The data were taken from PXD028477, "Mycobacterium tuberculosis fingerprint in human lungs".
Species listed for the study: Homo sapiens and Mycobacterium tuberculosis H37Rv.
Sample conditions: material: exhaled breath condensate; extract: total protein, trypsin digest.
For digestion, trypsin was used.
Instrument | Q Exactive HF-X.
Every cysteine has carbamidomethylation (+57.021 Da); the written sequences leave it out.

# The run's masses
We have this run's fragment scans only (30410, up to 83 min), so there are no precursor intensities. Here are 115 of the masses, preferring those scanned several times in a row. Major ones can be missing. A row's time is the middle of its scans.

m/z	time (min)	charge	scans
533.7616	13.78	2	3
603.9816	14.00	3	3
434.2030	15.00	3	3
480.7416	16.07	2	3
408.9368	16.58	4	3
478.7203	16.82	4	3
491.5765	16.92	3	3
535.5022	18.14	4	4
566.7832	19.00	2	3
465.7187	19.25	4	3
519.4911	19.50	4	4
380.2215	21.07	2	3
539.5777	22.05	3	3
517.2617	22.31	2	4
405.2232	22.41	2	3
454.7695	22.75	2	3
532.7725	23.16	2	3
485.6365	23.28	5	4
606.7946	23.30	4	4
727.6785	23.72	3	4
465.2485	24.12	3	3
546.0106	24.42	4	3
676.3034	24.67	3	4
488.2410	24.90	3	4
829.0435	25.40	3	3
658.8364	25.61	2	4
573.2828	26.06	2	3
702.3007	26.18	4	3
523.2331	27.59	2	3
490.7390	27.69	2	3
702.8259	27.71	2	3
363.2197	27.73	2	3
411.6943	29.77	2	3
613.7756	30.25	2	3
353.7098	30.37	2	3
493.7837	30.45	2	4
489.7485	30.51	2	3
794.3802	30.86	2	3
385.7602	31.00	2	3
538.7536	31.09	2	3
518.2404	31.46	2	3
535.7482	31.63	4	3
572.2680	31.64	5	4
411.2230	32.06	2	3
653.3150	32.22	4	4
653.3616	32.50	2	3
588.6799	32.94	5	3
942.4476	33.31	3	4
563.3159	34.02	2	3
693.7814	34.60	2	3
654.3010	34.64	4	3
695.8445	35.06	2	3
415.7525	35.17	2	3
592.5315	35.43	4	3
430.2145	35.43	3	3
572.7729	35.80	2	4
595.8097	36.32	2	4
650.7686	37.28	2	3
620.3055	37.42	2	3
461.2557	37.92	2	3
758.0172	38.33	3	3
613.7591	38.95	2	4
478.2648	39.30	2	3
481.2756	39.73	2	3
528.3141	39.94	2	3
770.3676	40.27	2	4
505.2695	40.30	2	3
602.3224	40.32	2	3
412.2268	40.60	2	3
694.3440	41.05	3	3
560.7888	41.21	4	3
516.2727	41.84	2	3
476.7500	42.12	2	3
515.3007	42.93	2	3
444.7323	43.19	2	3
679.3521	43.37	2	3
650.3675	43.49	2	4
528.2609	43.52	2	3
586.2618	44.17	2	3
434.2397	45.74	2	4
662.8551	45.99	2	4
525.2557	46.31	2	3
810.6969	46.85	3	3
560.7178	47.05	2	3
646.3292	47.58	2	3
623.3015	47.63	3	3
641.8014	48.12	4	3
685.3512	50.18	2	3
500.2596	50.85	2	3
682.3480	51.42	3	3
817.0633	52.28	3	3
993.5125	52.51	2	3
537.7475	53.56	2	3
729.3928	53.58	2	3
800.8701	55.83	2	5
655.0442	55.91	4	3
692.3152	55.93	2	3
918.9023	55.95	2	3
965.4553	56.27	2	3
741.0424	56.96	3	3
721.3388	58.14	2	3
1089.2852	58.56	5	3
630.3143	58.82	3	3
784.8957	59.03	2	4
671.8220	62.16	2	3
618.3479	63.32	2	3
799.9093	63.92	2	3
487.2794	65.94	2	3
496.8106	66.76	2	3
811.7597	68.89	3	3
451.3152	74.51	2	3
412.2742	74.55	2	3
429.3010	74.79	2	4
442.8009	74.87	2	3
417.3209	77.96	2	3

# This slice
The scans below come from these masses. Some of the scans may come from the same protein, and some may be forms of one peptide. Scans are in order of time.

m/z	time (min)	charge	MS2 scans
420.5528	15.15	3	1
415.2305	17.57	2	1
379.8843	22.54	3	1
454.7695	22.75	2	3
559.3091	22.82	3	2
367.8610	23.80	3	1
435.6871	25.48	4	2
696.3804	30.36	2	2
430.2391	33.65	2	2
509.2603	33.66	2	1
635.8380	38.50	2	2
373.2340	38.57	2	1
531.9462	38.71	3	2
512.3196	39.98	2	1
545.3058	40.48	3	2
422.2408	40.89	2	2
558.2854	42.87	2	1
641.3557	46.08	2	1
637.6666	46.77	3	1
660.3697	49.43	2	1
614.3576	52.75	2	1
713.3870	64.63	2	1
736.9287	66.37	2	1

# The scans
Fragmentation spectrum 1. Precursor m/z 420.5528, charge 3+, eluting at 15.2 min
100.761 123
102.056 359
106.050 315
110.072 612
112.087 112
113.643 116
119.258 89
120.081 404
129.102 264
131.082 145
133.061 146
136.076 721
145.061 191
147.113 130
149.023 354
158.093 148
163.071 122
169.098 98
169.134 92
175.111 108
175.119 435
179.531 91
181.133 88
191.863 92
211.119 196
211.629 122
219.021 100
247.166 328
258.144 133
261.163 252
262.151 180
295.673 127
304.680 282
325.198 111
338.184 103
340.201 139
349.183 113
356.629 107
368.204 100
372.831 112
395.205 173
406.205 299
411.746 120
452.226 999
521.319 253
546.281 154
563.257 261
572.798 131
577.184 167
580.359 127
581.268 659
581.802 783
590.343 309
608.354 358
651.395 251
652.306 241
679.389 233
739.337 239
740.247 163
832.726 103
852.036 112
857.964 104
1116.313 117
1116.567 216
Peak identities: y1 +R = 175.119, y2 +Y = 338.184, y3 +G = 395.205, y4 +G = 452.226, y5 +E = 581.268, y6 +A = 652.306, y7 +S = 739.337, y10++ +RPV = 546.281, y11++ +A = 581.802, b2 +PA = 169.098, b3 +R = 325.198, b4++ +P = 211.629, b5 +V = 521.319, b5++ = 261.163, b6 +S = 608.354, b6++ = 304.680, b7 +A = 679.389, b7++ = 340.201, y1-NH3 = 158.093, y5-H2O = 563.257, y11-H2O++ = 572.798, b6-H2O = 590.343, b6-H2O++ = 295.673, a6 = 580.359, a7 = 651.395, int(VSA) = 258.144, E immonium = 102.056, R-NH3 immonium = 112.087, Y immonium = 136.076
Best candidate: PARPVSAEGGYR (0.99)

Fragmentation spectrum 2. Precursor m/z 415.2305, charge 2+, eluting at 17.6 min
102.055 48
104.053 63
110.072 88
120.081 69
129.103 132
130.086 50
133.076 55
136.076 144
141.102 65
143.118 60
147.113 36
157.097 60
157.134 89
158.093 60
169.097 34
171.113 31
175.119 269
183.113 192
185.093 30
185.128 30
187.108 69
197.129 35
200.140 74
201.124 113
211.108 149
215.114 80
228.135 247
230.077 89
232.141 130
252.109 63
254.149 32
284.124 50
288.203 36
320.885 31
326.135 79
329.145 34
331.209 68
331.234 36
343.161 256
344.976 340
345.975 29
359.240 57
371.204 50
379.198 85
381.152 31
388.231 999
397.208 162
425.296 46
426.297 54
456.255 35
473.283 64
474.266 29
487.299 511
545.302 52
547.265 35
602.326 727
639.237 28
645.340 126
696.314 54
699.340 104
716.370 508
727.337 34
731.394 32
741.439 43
Peak identities: y1 +R = 175.119, y2 +G = 232.141, y3 +V = 331.209, y4 +G = 388.231, y5 +V = 487.299, y6 +D = 602.326, y7 +N = 716.370, b2 +LN = 228.135, b3 +D = 343.161, y1-NH3 = 158.093, y2-NH3 = 215.114, y4-NH3 = 371.204, y7-NH3 = 699.340, b2-NH3 = 211.108, b3-NH3 = 326.135, a2 = 200.140, int(VG-CO) = 129.103, int(VG) = 157.097, int(ND) = 230.077, int(NDV) = 329.145
Best candidate: LNDVGVGR (0.99)
Another precursor seems to contribute: NHEEEMNALR (3+), giving b2 = 252.109, y2 = 288.203, y3 = 359.240, b3 = 381.152, y4 = 473.283, b5 = 639.237

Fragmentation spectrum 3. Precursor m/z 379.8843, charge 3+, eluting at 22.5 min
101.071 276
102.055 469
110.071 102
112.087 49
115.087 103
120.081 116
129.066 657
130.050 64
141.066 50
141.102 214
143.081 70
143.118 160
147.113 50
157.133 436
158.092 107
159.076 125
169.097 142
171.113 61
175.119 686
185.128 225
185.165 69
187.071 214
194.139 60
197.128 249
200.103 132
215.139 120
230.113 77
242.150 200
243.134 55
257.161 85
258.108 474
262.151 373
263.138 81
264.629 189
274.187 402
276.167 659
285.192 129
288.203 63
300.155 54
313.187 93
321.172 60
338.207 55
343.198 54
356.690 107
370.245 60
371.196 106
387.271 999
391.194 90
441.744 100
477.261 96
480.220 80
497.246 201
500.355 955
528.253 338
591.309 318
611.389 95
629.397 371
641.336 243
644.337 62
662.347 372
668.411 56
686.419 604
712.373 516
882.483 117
Peak identities: y1 +R = 175.119, y2 +T = 276.167, y3 +D = 391.194, y4 +H = 528.253, y4++ = 264.629, y5 +L = 641.336, y5++ = 321.172, y6 +A = 712.373, y6++ = 356.690, y8 +GI = 882.483, y8++ = 441.744, y9++ +A = 477.261, b2 +IA = 185.128, b4 +AG = 313.187, y1-NH3 = 158.092, a2 = 157.133, a4 = 285.192, int(AAG) = 200.103, int(AGI) = 242.150, H immonium = 110.071, R-NH3 immonium = 112.087
Best candidate: IAAGIALHDTR (0.99)
Another precursor seems to contribute: AGEILVR (2+), giving b2 = 129.066, b3 = 258.108, y2 = 274.187, y3 = 387.271, y4 = 500.355, y5 = 629.397, y6 = 686.419

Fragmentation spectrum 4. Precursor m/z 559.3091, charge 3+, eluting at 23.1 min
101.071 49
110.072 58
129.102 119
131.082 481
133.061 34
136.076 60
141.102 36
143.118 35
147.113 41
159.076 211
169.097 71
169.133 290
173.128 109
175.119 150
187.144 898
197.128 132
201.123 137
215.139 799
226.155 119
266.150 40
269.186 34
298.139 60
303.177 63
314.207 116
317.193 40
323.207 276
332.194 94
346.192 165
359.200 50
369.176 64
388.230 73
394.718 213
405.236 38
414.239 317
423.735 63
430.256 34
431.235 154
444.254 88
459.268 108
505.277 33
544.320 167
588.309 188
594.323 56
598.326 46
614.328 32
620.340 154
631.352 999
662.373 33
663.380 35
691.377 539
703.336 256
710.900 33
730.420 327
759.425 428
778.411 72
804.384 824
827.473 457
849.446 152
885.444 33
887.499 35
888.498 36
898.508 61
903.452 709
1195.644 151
Peak identities: y1 +R = 175.119, y2 +Q = 303.177, y3 +Q = 431.235, y4 +L = 544.320, y5 +S = 631.352, y6 +V = 730.420, y7 +P = 827.473, y7++ = 414.239, y8 +A = 898.508, y11 +PAE = 1195.644, y11++ = 598.326, y12++ +K = 662.373, y13++ +P = 710.900, y14++ +P = 759.425, b2 +SA = 159.076, b8 = 778.411, b9 +A = 849.446, y5-NH3 = 614.328, y7-H2O++ = 405.236, y9-H2O++ = 505.277, a2 = 131.082, int(APP) = 266.150, int(PAE) = 298.139, int(PPK) = 323.207, int(PAEA) = 369.176, int(PKPAEA) = 594.323, int(PPKPAE) = 620.340, Q immonium = 101.071
Best candidate: SAPPKPAEAPVSLQQR (0.99)
Another precursor seems to contribute: TLVTDEAAAAR (2+), giving b2 = 215.139, b3 = 314.207, y3 = 317.193, y4 = 388.230, y5 = 459.268, y6 = 588.309, y7 = 703.336, y8 = 804.384, y9 = 903.452

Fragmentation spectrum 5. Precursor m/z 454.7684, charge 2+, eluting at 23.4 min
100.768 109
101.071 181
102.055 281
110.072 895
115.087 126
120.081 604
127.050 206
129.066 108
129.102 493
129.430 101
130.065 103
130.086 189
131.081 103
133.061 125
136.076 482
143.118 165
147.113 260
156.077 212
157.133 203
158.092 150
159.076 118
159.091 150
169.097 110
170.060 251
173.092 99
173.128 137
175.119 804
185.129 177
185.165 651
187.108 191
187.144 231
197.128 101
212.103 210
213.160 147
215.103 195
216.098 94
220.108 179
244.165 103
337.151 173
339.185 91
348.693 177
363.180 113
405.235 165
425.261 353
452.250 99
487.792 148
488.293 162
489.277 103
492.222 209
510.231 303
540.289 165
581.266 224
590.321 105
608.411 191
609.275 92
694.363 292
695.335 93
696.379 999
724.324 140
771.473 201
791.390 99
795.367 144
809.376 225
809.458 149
Peak identities: y1 +R = 175.119, y3 +HL = 425.261, y4 +D = 540.289, y6 +GV = 696.379, y6++ = 348.693, y7 +L = 809.458, y7++ = 405.235, b2 +VL = 213.160, y1-NH3 = 158.092, a2 = 185.165, H immonium = 110.072
Best candidate: VLGVDHLR (0.98)

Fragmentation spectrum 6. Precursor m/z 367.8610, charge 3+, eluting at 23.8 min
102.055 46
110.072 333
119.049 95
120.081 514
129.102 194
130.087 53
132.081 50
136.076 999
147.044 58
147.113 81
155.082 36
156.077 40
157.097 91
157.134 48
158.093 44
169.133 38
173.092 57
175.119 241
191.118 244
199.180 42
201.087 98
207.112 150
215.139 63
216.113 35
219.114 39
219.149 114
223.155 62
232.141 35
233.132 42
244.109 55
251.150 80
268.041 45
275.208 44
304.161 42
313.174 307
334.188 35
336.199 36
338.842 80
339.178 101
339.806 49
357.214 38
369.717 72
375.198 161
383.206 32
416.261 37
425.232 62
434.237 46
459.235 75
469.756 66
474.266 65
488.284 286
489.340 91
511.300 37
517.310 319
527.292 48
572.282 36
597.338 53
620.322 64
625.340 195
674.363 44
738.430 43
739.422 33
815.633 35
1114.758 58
Peak identities: y1 +R = 175.119, y2 +E = 304.161, y3 +A = 375.198, y4 +L = 488.284, y5 +H = 625.340, y5++ = 313.174, y6 +L = 738.430, y6++ = 369.717, y7++ +E = 434.237, y8++ +A = 469.756, y1-NH3 = 158.093, y7-H2O++ = 425.232, a2 = 207.112, int(AE-CO) = 173.092, int(AE) = 201.087, int(LH-CO) = 223.155, int(LH) = 251.150, E immonium = 102.055, H immonium = 110.072, Y immonium = 136.076
Best candidate: YAELHLAER (0.99)

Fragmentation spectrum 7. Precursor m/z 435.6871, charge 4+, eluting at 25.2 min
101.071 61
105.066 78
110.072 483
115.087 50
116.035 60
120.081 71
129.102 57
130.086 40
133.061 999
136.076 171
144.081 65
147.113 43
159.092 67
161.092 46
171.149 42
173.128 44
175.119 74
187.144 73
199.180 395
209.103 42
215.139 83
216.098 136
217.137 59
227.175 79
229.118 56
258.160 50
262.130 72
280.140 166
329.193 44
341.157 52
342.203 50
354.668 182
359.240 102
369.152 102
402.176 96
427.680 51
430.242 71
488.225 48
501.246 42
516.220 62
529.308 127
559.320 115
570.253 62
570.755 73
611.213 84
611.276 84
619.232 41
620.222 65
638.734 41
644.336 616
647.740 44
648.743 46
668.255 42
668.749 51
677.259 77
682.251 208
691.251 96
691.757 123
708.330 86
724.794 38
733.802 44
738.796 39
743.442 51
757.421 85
Peak identities: -
Best candidate: no confident match

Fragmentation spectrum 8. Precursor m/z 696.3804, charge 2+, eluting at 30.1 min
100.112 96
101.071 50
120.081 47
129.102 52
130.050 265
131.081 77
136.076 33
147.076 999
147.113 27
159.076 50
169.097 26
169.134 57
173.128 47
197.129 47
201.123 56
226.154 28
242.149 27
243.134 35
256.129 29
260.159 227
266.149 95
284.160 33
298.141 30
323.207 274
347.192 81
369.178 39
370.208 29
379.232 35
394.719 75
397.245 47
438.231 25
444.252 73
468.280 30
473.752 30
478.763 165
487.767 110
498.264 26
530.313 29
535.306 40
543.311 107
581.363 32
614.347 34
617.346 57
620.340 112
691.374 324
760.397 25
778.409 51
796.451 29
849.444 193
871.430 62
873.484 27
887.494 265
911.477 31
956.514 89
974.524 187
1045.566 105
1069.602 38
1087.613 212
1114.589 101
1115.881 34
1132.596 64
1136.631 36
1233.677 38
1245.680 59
Against scan 4, the neutral mass is about 284.16 Da lighter. The peaks in common include that scan's b2, b8 and b9. Moved by the same mass: scan 4's y3 to 147.076 (y1 here), y4 to 260.159 (y2 here), y5 to 347.192 (y3 here), y7 to 543.311 (y5 here), y8 to 614.347 (y6 here).
Peak identities: y1 +Q = 147.076, y2 +L = 260.159, y3 +S = 347.192, y5 +PV = 543.311, y6 +A = 614.347, y9 +PAE = 911.477, y11 +PK = 1136.631, y12 +P = 1233.677, y12++ = 617.346, b2 +SA = 159.076, b3 +P = 256.129, b8 = 778.409, b9 +A = 849.444, b10++ +P = 473.752, b11 +V = 1045.566, b12 +S = 1132.596, b13 +L = 1245.680, y1-NH3 = 130.050, y2-H2O = 242.149, y2-NH3 = 243.134, b8-H2O = 760.397, b12-H2O = 1114.589, a2 = 131.081, int(AP) = 169.097, int(PV-CO) = 169.134, int(SL-CO) = 173.128, int(PV) = 197.129, int(SL) = 201.123, int(PK) = 226.154, int(APP) = 266.149, int(PVS) = 284.160, int(PAE) = 298.141, int(PPK) = 323.207, int(PAEA) = 369.178, int(PVSL) = 397.245, int(PPKPAE) = 620.340, Q immonium = 101.071
Best candidate: SAPPKPAEAPVSLQ (0.99)

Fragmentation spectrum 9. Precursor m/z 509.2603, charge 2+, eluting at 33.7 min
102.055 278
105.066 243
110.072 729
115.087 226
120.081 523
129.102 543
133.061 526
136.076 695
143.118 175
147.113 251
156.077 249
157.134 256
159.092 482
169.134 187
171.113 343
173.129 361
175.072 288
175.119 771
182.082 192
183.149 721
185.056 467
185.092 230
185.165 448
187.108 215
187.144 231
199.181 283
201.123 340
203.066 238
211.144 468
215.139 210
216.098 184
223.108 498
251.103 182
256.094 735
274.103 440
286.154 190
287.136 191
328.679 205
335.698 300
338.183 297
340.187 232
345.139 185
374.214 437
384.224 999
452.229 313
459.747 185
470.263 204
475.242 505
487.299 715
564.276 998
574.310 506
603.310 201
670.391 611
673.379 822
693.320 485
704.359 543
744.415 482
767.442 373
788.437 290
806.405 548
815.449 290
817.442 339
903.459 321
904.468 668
Peak identities: y1 +R = 175.119, y3 +AQ = 374.214, y4 +L = 487.299, y5 +W = 673.379, y6 +A = 744.415, y7 +A = 815.449, b2 +DS = 203.066, b3 +A = 274.103, b4 +A = 345.139, y2-NH3 = 286.154, y5-NH3++ = 328.679, b2-H2O = 185.056, b3-H2O = 256.094, a2 = 175.072, W immonium = 159.092
Best candidate: DSAAWLAQR (0.99)
Another precursor seems to contribute: LPLEPEYR (2+), giving b2 = 211.144, y2 = 338.183, y4 = 564.276, y5 = 693.320, y6 = 806.405, y7 = 903.459

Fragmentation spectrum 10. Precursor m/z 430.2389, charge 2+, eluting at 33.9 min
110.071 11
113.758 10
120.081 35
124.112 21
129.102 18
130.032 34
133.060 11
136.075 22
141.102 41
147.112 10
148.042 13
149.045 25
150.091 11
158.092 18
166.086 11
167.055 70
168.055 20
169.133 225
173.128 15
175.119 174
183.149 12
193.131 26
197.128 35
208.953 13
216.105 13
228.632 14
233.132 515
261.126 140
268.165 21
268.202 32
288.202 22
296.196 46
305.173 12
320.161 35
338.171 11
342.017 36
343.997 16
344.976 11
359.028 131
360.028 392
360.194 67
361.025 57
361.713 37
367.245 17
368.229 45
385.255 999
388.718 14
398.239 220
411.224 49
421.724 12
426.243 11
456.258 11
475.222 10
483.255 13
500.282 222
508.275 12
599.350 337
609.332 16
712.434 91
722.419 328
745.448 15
Peak identities: y1 +R = 175.119, y2 +L = 288.202, y3 +P = 385.255, y4 +D = 500.282, y5 +V = 599.350, y6 +L = 712.434, b2 +M(+15.99)L = 261.126, b3 +V = 360.194, b4 +D = 475.222, y1-NH3 = 158.092, y3-H2O = 367.245, y3-NH3 = 368.229, y4-NH3 = 483.255, b2-CH4SO = 197.128, b3-CH4SO = 296.196, b4-CH4SO = 411.224, b5-CH4SO = 508.275, a2 = 233.132, precursor-CH4SO++ = 398.239, precursor-NH3++ = 421.724
Best candidate: M(+15.99)LVDPLR (0.99)

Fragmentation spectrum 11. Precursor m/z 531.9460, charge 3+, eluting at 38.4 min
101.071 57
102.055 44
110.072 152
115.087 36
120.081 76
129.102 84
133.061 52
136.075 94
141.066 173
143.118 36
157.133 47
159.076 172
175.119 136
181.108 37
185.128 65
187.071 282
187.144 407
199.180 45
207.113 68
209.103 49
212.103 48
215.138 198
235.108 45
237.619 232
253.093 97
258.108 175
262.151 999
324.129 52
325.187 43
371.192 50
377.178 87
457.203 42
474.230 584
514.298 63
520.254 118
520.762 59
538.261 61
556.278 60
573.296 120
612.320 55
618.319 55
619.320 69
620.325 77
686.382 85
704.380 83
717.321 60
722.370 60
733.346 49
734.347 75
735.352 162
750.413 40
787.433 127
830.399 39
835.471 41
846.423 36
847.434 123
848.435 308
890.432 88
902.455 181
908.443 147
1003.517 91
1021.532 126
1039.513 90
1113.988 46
Peak identities: y1 +R = 175.119, y2 +S = 262.151, y3 +D = 377.178, y4 +P = 474.230, y4++ = 237.619, y5 +V = 573.296, y6 +L = 686.382, y7 +T = 787.433, y8 +D = 902.455, y9 +H = 1039.513, y9++ = 520.254, y11++ +LA = 612.320, y13++ +AL = 704.380, b2 +AD = 187.071, b3 +A = 258.108, b4 +L = 371.192, b9 = 908.443, b10 +L = 1021.532, y4-NH3 = 457.203, y5-NH3 = 556.278, b9-H2O = 890.432, b10-H2O = 1003.517, a2 = 159.076, int(AL-CO) = 157.133, int(AH-CO) = 181.108, int(AL) = 185.128, int(TL-CO) = 187.144, int(AH) = 209.103, int(TL) = 215.138, int(HD) = 253.093, int(AHD) = 324.129, H immonium = 110.072
Best candidate: ADALLAHDTLVPDSR (0.99)

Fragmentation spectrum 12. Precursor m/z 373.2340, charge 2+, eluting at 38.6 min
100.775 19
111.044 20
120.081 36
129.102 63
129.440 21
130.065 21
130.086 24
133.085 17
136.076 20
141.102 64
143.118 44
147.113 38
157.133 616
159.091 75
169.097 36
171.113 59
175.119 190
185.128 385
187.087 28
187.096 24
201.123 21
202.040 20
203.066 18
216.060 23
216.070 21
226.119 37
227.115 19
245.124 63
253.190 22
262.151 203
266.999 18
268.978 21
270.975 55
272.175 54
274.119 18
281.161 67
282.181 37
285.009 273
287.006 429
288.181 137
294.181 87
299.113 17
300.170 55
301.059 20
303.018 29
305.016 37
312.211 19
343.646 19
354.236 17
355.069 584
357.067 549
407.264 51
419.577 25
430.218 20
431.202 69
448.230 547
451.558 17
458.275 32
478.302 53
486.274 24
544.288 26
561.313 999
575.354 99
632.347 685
Peak identities: y1 +K = 147.113, y2 +F = 294.181, y3 +L = 407.264, y4 +A = 478.302, y5 +P = 575.354, y5++ = 288.181, b2 +IG = 171.113, y1-H2O = 129.102, y1-NH3 = 130.086, a2 = 143.118, F immonium = 120.081
Best candidate: IGPALFK (0.70)

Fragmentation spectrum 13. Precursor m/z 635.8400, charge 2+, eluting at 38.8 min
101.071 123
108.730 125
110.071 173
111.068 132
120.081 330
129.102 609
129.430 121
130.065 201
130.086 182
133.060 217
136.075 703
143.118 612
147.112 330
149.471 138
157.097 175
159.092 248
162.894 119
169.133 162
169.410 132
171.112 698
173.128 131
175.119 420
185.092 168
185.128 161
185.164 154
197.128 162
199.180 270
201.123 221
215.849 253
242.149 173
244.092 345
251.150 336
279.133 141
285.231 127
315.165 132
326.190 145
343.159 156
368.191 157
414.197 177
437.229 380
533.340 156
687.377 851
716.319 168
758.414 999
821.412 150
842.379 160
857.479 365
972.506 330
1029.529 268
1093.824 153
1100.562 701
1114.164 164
Peak identities: y1 +R = 175.119, y7 = 687.377, y8 +A = 758.414, y9 +V = 857.479, y10 +D = 972.506, y11 +G = 1029.529, y12 +A = 1100.562, b2 +AV = 171.112, b3 +A = 242.149, b5 +GD = 414.197, a2 = 143.118, int(AGD) = 244.092, int(VAGD) = 343.159
Best candidate: AVAGDVAGAAEALR (0.99)

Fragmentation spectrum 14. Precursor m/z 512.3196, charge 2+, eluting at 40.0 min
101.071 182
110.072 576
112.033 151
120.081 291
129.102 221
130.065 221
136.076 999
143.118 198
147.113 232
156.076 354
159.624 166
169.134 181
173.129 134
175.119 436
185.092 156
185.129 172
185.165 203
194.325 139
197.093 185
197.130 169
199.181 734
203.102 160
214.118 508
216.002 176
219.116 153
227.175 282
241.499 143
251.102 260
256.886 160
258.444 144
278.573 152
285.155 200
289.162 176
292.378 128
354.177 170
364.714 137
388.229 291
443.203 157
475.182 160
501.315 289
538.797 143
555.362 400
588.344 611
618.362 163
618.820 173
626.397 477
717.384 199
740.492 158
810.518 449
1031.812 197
Peak identities: y1 +R = 175.119, y5 = 555.362, y6 +A = 626.397, y8 +AI = 810.518, b2 +VN = 214.118, b3 +A = 285.155, b2-NH3 = 197.093
Best candidate: VNAIAPGLIR (0.99)

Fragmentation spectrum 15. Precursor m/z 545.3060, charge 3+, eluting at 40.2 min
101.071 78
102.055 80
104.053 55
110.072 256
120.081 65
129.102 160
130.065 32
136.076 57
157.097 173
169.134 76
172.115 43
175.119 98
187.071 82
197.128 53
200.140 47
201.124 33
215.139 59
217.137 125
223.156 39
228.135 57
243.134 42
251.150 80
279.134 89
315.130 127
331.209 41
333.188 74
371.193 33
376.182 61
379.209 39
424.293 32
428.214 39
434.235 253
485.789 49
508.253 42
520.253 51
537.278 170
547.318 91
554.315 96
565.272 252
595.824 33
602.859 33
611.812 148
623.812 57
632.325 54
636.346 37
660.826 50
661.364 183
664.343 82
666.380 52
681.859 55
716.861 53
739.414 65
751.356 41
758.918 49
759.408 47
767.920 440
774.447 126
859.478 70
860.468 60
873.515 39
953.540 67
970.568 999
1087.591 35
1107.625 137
Peak identities: y1 +R = 175.119, y3 +SA = 333.188, y4 +T = 434.235, y5 +L = 547.318, y6 +N = 661.364, y7 +L = 774.447, y8 +V = 873.515, y9 +P = 970.568, y9++ = 485.789, y10 +H = 1107.625, y10++ = 554.315, y13++ +EQL = 739.414, y14++ +G = 767.920, b2 +VG = 157.097, b6 = 664.343, b8 +PV = 860.468, b10 +LN = 1087.591, y7-NH3++ = 379.209, y9-NH3 = 953.540, y12-NH3++ = 666.380, y14-H2O++ = 758.918, y14-NH3++ = 759.408, a2 = 129.102, a6 = 636.346, int(PV-CO) = 169.134, int(GE) = 187.071, int(PV) = 197.128, int(LN-CO) = 200.140, int(LT) = 215.139, int(LH-CO) = 223.156, int(LN) = 228.135, int(LH) = 251.150, int(GEQ) = 315.130, int(EQL) = 371.193, int(GEQL) = 428.214, int(EQLH) = 508.253, Q immonium = 101.071, E immonium = 102.055, H immonium = 110.072
Best candidate: VGEQLHPVLNLTSAR (0.99)

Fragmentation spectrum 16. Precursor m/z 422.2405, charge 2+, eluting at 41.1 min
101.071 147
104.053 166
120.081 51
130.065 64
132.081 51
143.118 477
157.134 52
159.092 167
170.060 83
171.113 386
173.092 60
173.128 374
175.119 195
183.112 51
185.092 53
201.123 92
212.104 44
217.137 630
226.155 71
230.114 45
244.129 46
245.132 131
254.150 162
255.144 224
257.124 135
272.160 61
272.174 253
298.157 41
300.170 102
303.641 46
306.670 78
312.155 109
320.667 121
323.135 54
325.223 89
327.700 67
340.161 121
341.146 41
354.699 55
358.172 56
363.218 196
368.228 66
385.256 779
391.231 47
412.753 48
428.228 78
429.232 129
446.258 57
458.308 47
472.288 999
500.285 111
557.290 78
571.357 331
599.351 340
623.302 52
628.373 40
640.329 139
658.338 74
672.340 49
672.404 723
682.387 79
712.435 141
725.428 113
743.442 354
Relative to scan 10, this peptide measures about 16.00 Da lighter. The peaks in common include scan 10's y1, y3, y4, y5 and y6. Shifted by that mass: that scan's b2 to 245.132.
Peak identities: y1 +R = 175.119, y3 +PL = 385.256, y4 +D = 500.285, y5 +V = 599.351, y6 +L = 712.435, b2 +ML = 245.132, y3-NH3 = 368.228, a2 = 217.137, int(VDP) = 312.155, M immonium = 104.053
Best candidate: MLVDPLR (0.98)
Another precursor seems to contribute: VATVSLPR (2+), giving b2 = 171.113, b3 = 272.160, y2 = 272.174, y4 = 472.288, y5 = 571.357, y6 = 672.404, y7 = 743.442

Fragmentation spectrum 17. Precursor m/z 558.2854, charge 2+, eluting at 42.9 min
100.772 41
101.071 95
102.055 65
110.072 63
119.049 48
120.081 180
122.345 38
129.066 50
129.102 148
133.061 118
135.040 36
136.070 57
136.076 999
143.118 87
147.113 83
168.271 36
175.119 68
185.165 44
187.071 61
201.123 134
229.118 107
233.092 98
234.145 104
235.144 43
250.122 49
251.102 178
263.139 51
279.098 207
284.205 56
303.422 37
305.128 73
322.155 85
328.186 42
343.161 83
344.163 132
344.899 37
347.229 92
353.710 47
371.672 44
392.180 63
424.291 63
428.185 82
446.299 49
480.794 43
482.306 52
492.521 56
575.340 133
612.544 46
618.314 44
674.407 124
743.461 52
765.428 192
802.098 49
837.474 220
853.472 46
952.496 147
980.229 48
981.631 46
Peak identities: y1 +K = 147.113, y2 +S = 234.145, y3 +L = 347.229, y4 +V = 446.299, y5 +E = 575.340, y6 +V = 674.407, y7 +Y = 837.474, y8 +D = 952.496, b2 +YD = 279.098, y1-H2O = 129.102, a2 = 251.102, int(LS) = 201.123, int(VE) = 229.118, int(YV-CO) = 235.144, int(YV) = 263.139, int(VEV) = 328.186, int(YVE) = 392.180, E immonium = 102.055, Y immonium = 136.076
Best candidate: YDYVEVLSK (0.99)

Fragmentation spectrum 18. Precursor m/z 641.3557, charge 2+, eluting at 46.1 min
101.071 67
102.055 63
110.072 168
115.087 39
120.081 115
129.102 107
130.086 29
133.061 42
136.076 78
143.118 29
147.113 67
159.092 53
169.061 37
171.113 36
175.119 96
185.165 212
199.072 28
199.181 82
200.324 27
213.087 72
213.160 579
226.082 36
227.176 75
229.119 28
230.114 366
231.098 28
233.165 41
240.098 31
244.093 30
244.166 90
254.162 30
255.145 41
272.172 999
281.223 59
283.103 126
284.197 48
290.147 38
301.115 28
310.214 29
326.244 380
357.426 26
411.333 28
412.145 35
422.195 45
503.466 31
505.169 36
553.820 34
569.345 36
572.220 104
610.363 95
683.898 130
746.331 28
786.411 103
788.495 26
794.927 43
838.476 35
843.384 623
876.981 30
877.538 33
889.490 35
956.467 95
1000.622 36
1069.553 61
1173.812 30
Peak identities: y1 +R = 175.119, y2 +P = 272.172, y6 = 746.331, y7 +P = 843.384, y7++ = 422.195, y8 +L = 956.467, y9 +L = 1069.553, b2 +VL = 213.160, b3 +L = 326.244, y2-H2O = 254.162, y2-NH3 = 255.145, a2 = 185.165, int(LL-CO) = 199.181, int(DP) = 213.087, int(LL) = 227.176, int(ET) = 231.098, int(PEETD) = 572.220, E immonium = 102.055
Best candidate: VLLLPEETDPR (0.99)

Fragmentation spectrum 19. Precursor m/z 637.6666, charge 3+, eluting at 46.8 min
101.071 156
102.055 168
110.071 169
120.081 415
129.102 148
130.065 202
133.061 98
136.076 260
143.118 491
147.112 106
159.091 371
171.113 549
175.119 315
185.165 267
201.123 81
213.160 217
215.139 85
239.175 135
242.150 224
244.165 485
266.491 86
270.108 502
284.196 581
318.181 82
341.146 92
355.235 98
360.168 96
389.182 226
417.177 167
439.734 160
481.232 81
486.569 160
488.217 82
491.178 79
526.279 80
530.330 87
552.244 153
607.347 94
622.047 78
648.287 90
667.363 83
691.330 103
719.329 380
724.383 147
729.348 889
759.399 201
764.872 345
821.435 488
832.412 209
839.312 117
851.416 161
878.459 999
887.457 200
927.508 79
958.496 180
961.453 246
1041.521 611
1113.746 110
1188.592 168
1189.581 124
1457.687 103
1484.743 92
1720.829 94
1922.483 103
Peak identities: y1 +R = 175.119, y6 = 667.363, y7 +G = 724.383, y8 +P = 821.435, y9 +G = 878.459, y9++ = 439.734, y10 +Y = 1041.521, y11 +F = 1188.592, y14 +PGD = 1457.687, y14++ = 729.348, y15++ +A = 764.872, b2 +GI = 171.113, b3 +L = 284.196, a2 = 143.118, int(LV-CO) = 185.165, int(LV) = 213.160, int(PGD) = 270.108, int(APGD) = 341.146, int(PGDF) = 417.177, Q immonium = 101.071, H immonium = 110.071, F immonium = 120.081, Y immonium = 136.076
Best candidate: GILVAPGDFYGPGGAQHVR (0.99)
Another precursor seems to contribute: LGFAQNDIELR (2+), giving b3 = 318.181, y4 = 530.330, y6 = 759.399, y7 = 887.457, y8 = 958.496

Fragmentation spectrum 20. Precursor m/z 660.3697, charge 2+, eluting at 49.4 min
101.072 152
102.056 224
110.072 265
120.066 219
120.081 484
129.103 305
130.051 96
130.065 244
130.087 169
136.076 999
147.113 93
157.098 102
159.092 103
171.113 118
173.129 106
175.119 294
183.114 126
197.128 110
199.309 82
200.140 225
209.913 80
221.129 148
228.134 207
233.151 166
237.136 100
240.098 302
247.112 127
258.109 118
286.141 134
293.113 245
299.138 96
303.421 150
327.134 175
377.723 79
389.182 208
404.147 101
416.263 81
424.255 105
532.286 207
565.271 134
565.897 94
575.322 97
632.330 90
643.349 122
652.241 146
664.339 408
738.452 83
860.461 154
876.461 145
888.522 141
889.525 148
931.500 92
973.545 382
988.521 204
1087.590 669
Relative to scan 15, the neutral mass is about 314.17 Da lighter. Shared peaks include scan 15's b2, b6, b8 and b10. Moved by the same mass: scan 15's y4 to 120.066 (y1 here), y5 to 233.151 (y2 here).
Peak identities: y1 +T = 120.066, y2 +L = 233.151, b2 +VG = 157.098, b3 +E = 286.141, b6 +QLH = 664.339, b8 +PV = 860.461, b9 +L = 973.545, b10 +N = 1087.590, y1-H2O = 102.056, y8-H2O = 888.522, y8-NH3 = 889.525, a2 = 129.103, int(PVLN) = 424.255, Q immonium = 101.072, H immonium = 110.072
Best candidate: VGEQLHPVLNLT (0.99)

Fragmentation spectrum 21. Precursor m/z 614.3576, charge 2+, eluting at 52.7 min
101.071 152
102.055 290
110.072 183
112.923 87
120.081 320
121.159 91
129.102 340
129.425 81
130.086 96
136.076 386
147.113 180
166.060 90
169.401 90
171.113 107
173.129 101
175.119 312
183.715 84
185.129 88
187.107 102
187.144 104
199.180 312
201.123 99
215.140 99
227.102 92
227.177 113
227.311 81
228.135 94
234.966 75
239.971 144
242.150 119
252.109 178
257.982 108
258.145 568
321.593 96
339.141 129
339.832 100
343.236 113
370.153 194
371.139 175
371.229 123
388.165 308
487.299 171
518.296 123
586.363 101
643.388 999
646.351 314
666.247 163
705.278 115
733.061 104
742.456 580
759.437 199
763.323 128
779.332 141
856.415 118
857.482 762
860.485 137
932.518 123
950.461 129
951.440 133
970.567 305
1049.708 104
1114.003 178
Peak identities: y1 +R = 175.119, y4 +IQA = 487.299, y5 +V = 586.363, y6 +G = 643.388, y7 +V = 742.456, y8 +D = 857.482, y9 +L = 970.567, b3 +SGL = 258.145, b4 +L = 371.229, a4 = 343.236, Q immonium = 101.071
Best candidate: SGLLDVGVIQAR (0.99)

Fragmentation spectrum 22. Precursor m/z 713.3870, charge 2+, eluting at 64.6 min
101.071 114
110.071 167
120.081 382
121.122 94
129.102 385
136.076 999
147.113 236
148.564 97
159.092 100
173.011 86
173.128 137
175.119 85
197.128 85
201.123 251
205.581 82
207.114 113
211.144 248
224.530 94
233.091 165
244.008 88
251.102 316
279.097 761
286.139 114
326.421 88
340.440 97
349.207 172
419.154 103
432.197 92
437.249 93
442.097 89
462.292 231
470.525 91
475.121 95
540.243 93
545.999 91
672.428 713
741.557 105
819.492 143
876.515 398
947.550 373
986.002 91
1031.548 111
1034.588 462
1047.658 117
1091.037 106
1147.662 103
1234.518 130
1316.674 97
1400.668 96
Peak identities: y1 +K = 147.113, y3 +TT = 349.207, y4 +L = 462.292, y6 +PL = 672.428, y7 +F = 819.492, y8 +G = 876.515, y9 +A = 947.550, y10 +S = 1034.588, y11 +L = 1147.662, b2 +YD = 279.097, y1-H2O = 129.102, a2 = 251.102, int(LS-CO) = 173.128, int(LS) = 201.123, int(PL) = 211.144, F immonium = 120.081, Y immonium = 136.076
Best candidate: YDLSAGFPLLTTK (0.99)

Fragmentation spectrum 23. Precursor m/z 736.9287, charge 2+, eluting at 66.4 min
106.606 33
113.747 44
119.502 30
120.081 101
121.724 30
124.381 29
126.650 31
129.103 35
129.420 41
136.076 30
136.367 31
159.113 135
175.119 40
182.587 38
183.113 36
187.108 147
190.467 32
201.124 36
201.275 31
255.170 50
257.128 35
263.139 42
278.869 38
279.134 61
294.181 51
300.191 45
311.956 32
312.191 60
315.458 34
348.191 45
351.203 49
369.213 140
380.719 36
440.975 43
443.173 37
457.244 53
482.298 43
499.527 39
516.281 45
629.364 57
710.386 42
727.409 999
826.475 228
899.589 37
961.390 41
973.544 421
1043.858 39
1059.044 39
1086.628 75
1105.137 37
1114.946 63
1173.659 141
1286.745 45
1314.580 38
Peak identities: y1 +R = 175.119, y7 = 727.409, y8 +V = 826.475, y9 +F = 973.544, y10 +L = 1086.628, y11 +S = 1173.659, y12 +L = 1286.745, b2 +SV = 187.108, b3 +L = 300.191, y7-NH3 = 710.386, b4-H2O = 369.213, b5-H2O = 482.298, b6-H2O = 629.364, a2 = 159.113, int(LS-H2O) = 183.113, int(LS) = 201.124, int(PTL-H2O) = 294.181, int(PTL) = 312.191, int(SLF) = 348.191, int(VPGP) = 351.203, F immonium = 120.081
Best candidate: SVLSLFVPGPTLSR (0.99)

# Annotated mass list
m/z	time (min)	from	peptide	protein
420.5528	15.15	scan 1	PARPVSAEGGYR	eccB3
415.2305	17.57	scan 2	LNDVGVGR	celA1
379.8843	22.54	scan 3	IAAGIALHDTR	eccB3
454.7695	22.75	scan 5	VLGVDHLR	Rv1178
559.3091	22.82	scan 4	SAPPKPAEAPVSLQQR	hns
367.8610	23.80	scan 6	YAELHLAER	Rv3806c
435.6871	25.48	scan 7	unknown	-
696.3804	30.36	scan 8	SAPPKPAEAPVSLQ	hns
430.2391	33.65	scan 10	M(+15.99)LVDPLR	eccB3 (or a close relative)
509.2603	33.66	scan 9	DSAAWLAQR	Rv1178
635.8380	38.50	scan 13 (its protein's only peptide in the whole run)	AVAGDVAGAAEALR	holA (rests on one peptide)
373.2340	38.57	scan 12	IGPALFK (uncertain)	Rv0364, if the peptide is right
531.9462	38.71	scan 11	ADALLAHDTLVPDSR	eccB3
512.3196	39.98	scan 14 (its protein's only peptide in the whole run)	VNAIAPGLIR	fabG2 (rests on one peptide)
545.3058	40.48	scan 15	VGEQLHPVLNLTSAR	eccB3
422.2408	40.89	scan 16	MLVDPLR	eccB3 (or a close relative)
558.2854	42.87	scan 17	YDYVEVLSK	Rv3806c
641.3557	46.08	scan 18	VLLLPEETDPR	DUF6036 domain-containing protein (I6WZ83)
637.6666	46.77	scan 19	GILVAPGDFYGPGGAQHVR	Rv1178
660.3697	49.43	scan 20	VGEQLHPVLNLT	eccB3
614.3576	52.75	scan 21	SGLLDVGVIQAR	DUF6036 domain-containing protein (I6WZ83)
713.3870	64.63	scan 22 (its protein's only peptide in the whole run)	YDLSAGFPLLTTK	thyA (rests on one peptide)
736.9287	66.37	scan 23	SVLSLFVPGPTLSR	eccB3

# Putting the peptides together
- Scans 1, 3, 10, 11, 15, 16, 20 and 23: 7 peptides of ESX-3 secretion system ATPase EccB3 (eccB3, P9WNR3). These scans cover residues 52-69, 119-133 and 498-538 of its 538 residues. 1 of the peptides could also come from a close relative.
- Scans 4 and 8: 2 peptides of Histone-like protein Rv3852 (hns, I6YHB0). These scans cover residues 54-69 of its 134 residues.
- Scans 5, 9 and 19: 3 peptides of Probable aminotransferase Rv1178 (Rv1178, O50434). These scans cover residues 218-225 and 372-399 of its 418 residues.
- Scans 6 and 17: 2 peptides of Decaprenyl-phosphate phosphoribosyltransferase (Rv3806c, P9WFR5). These scans cover residues 46-54 and 193-201 of its 302 residues.
- Scans 18 and 21: 2 peptides of DUF6036 domain-containing protein (Rv0743c, I6WZ83). These scans cover residues 144-166 of its 185 residues.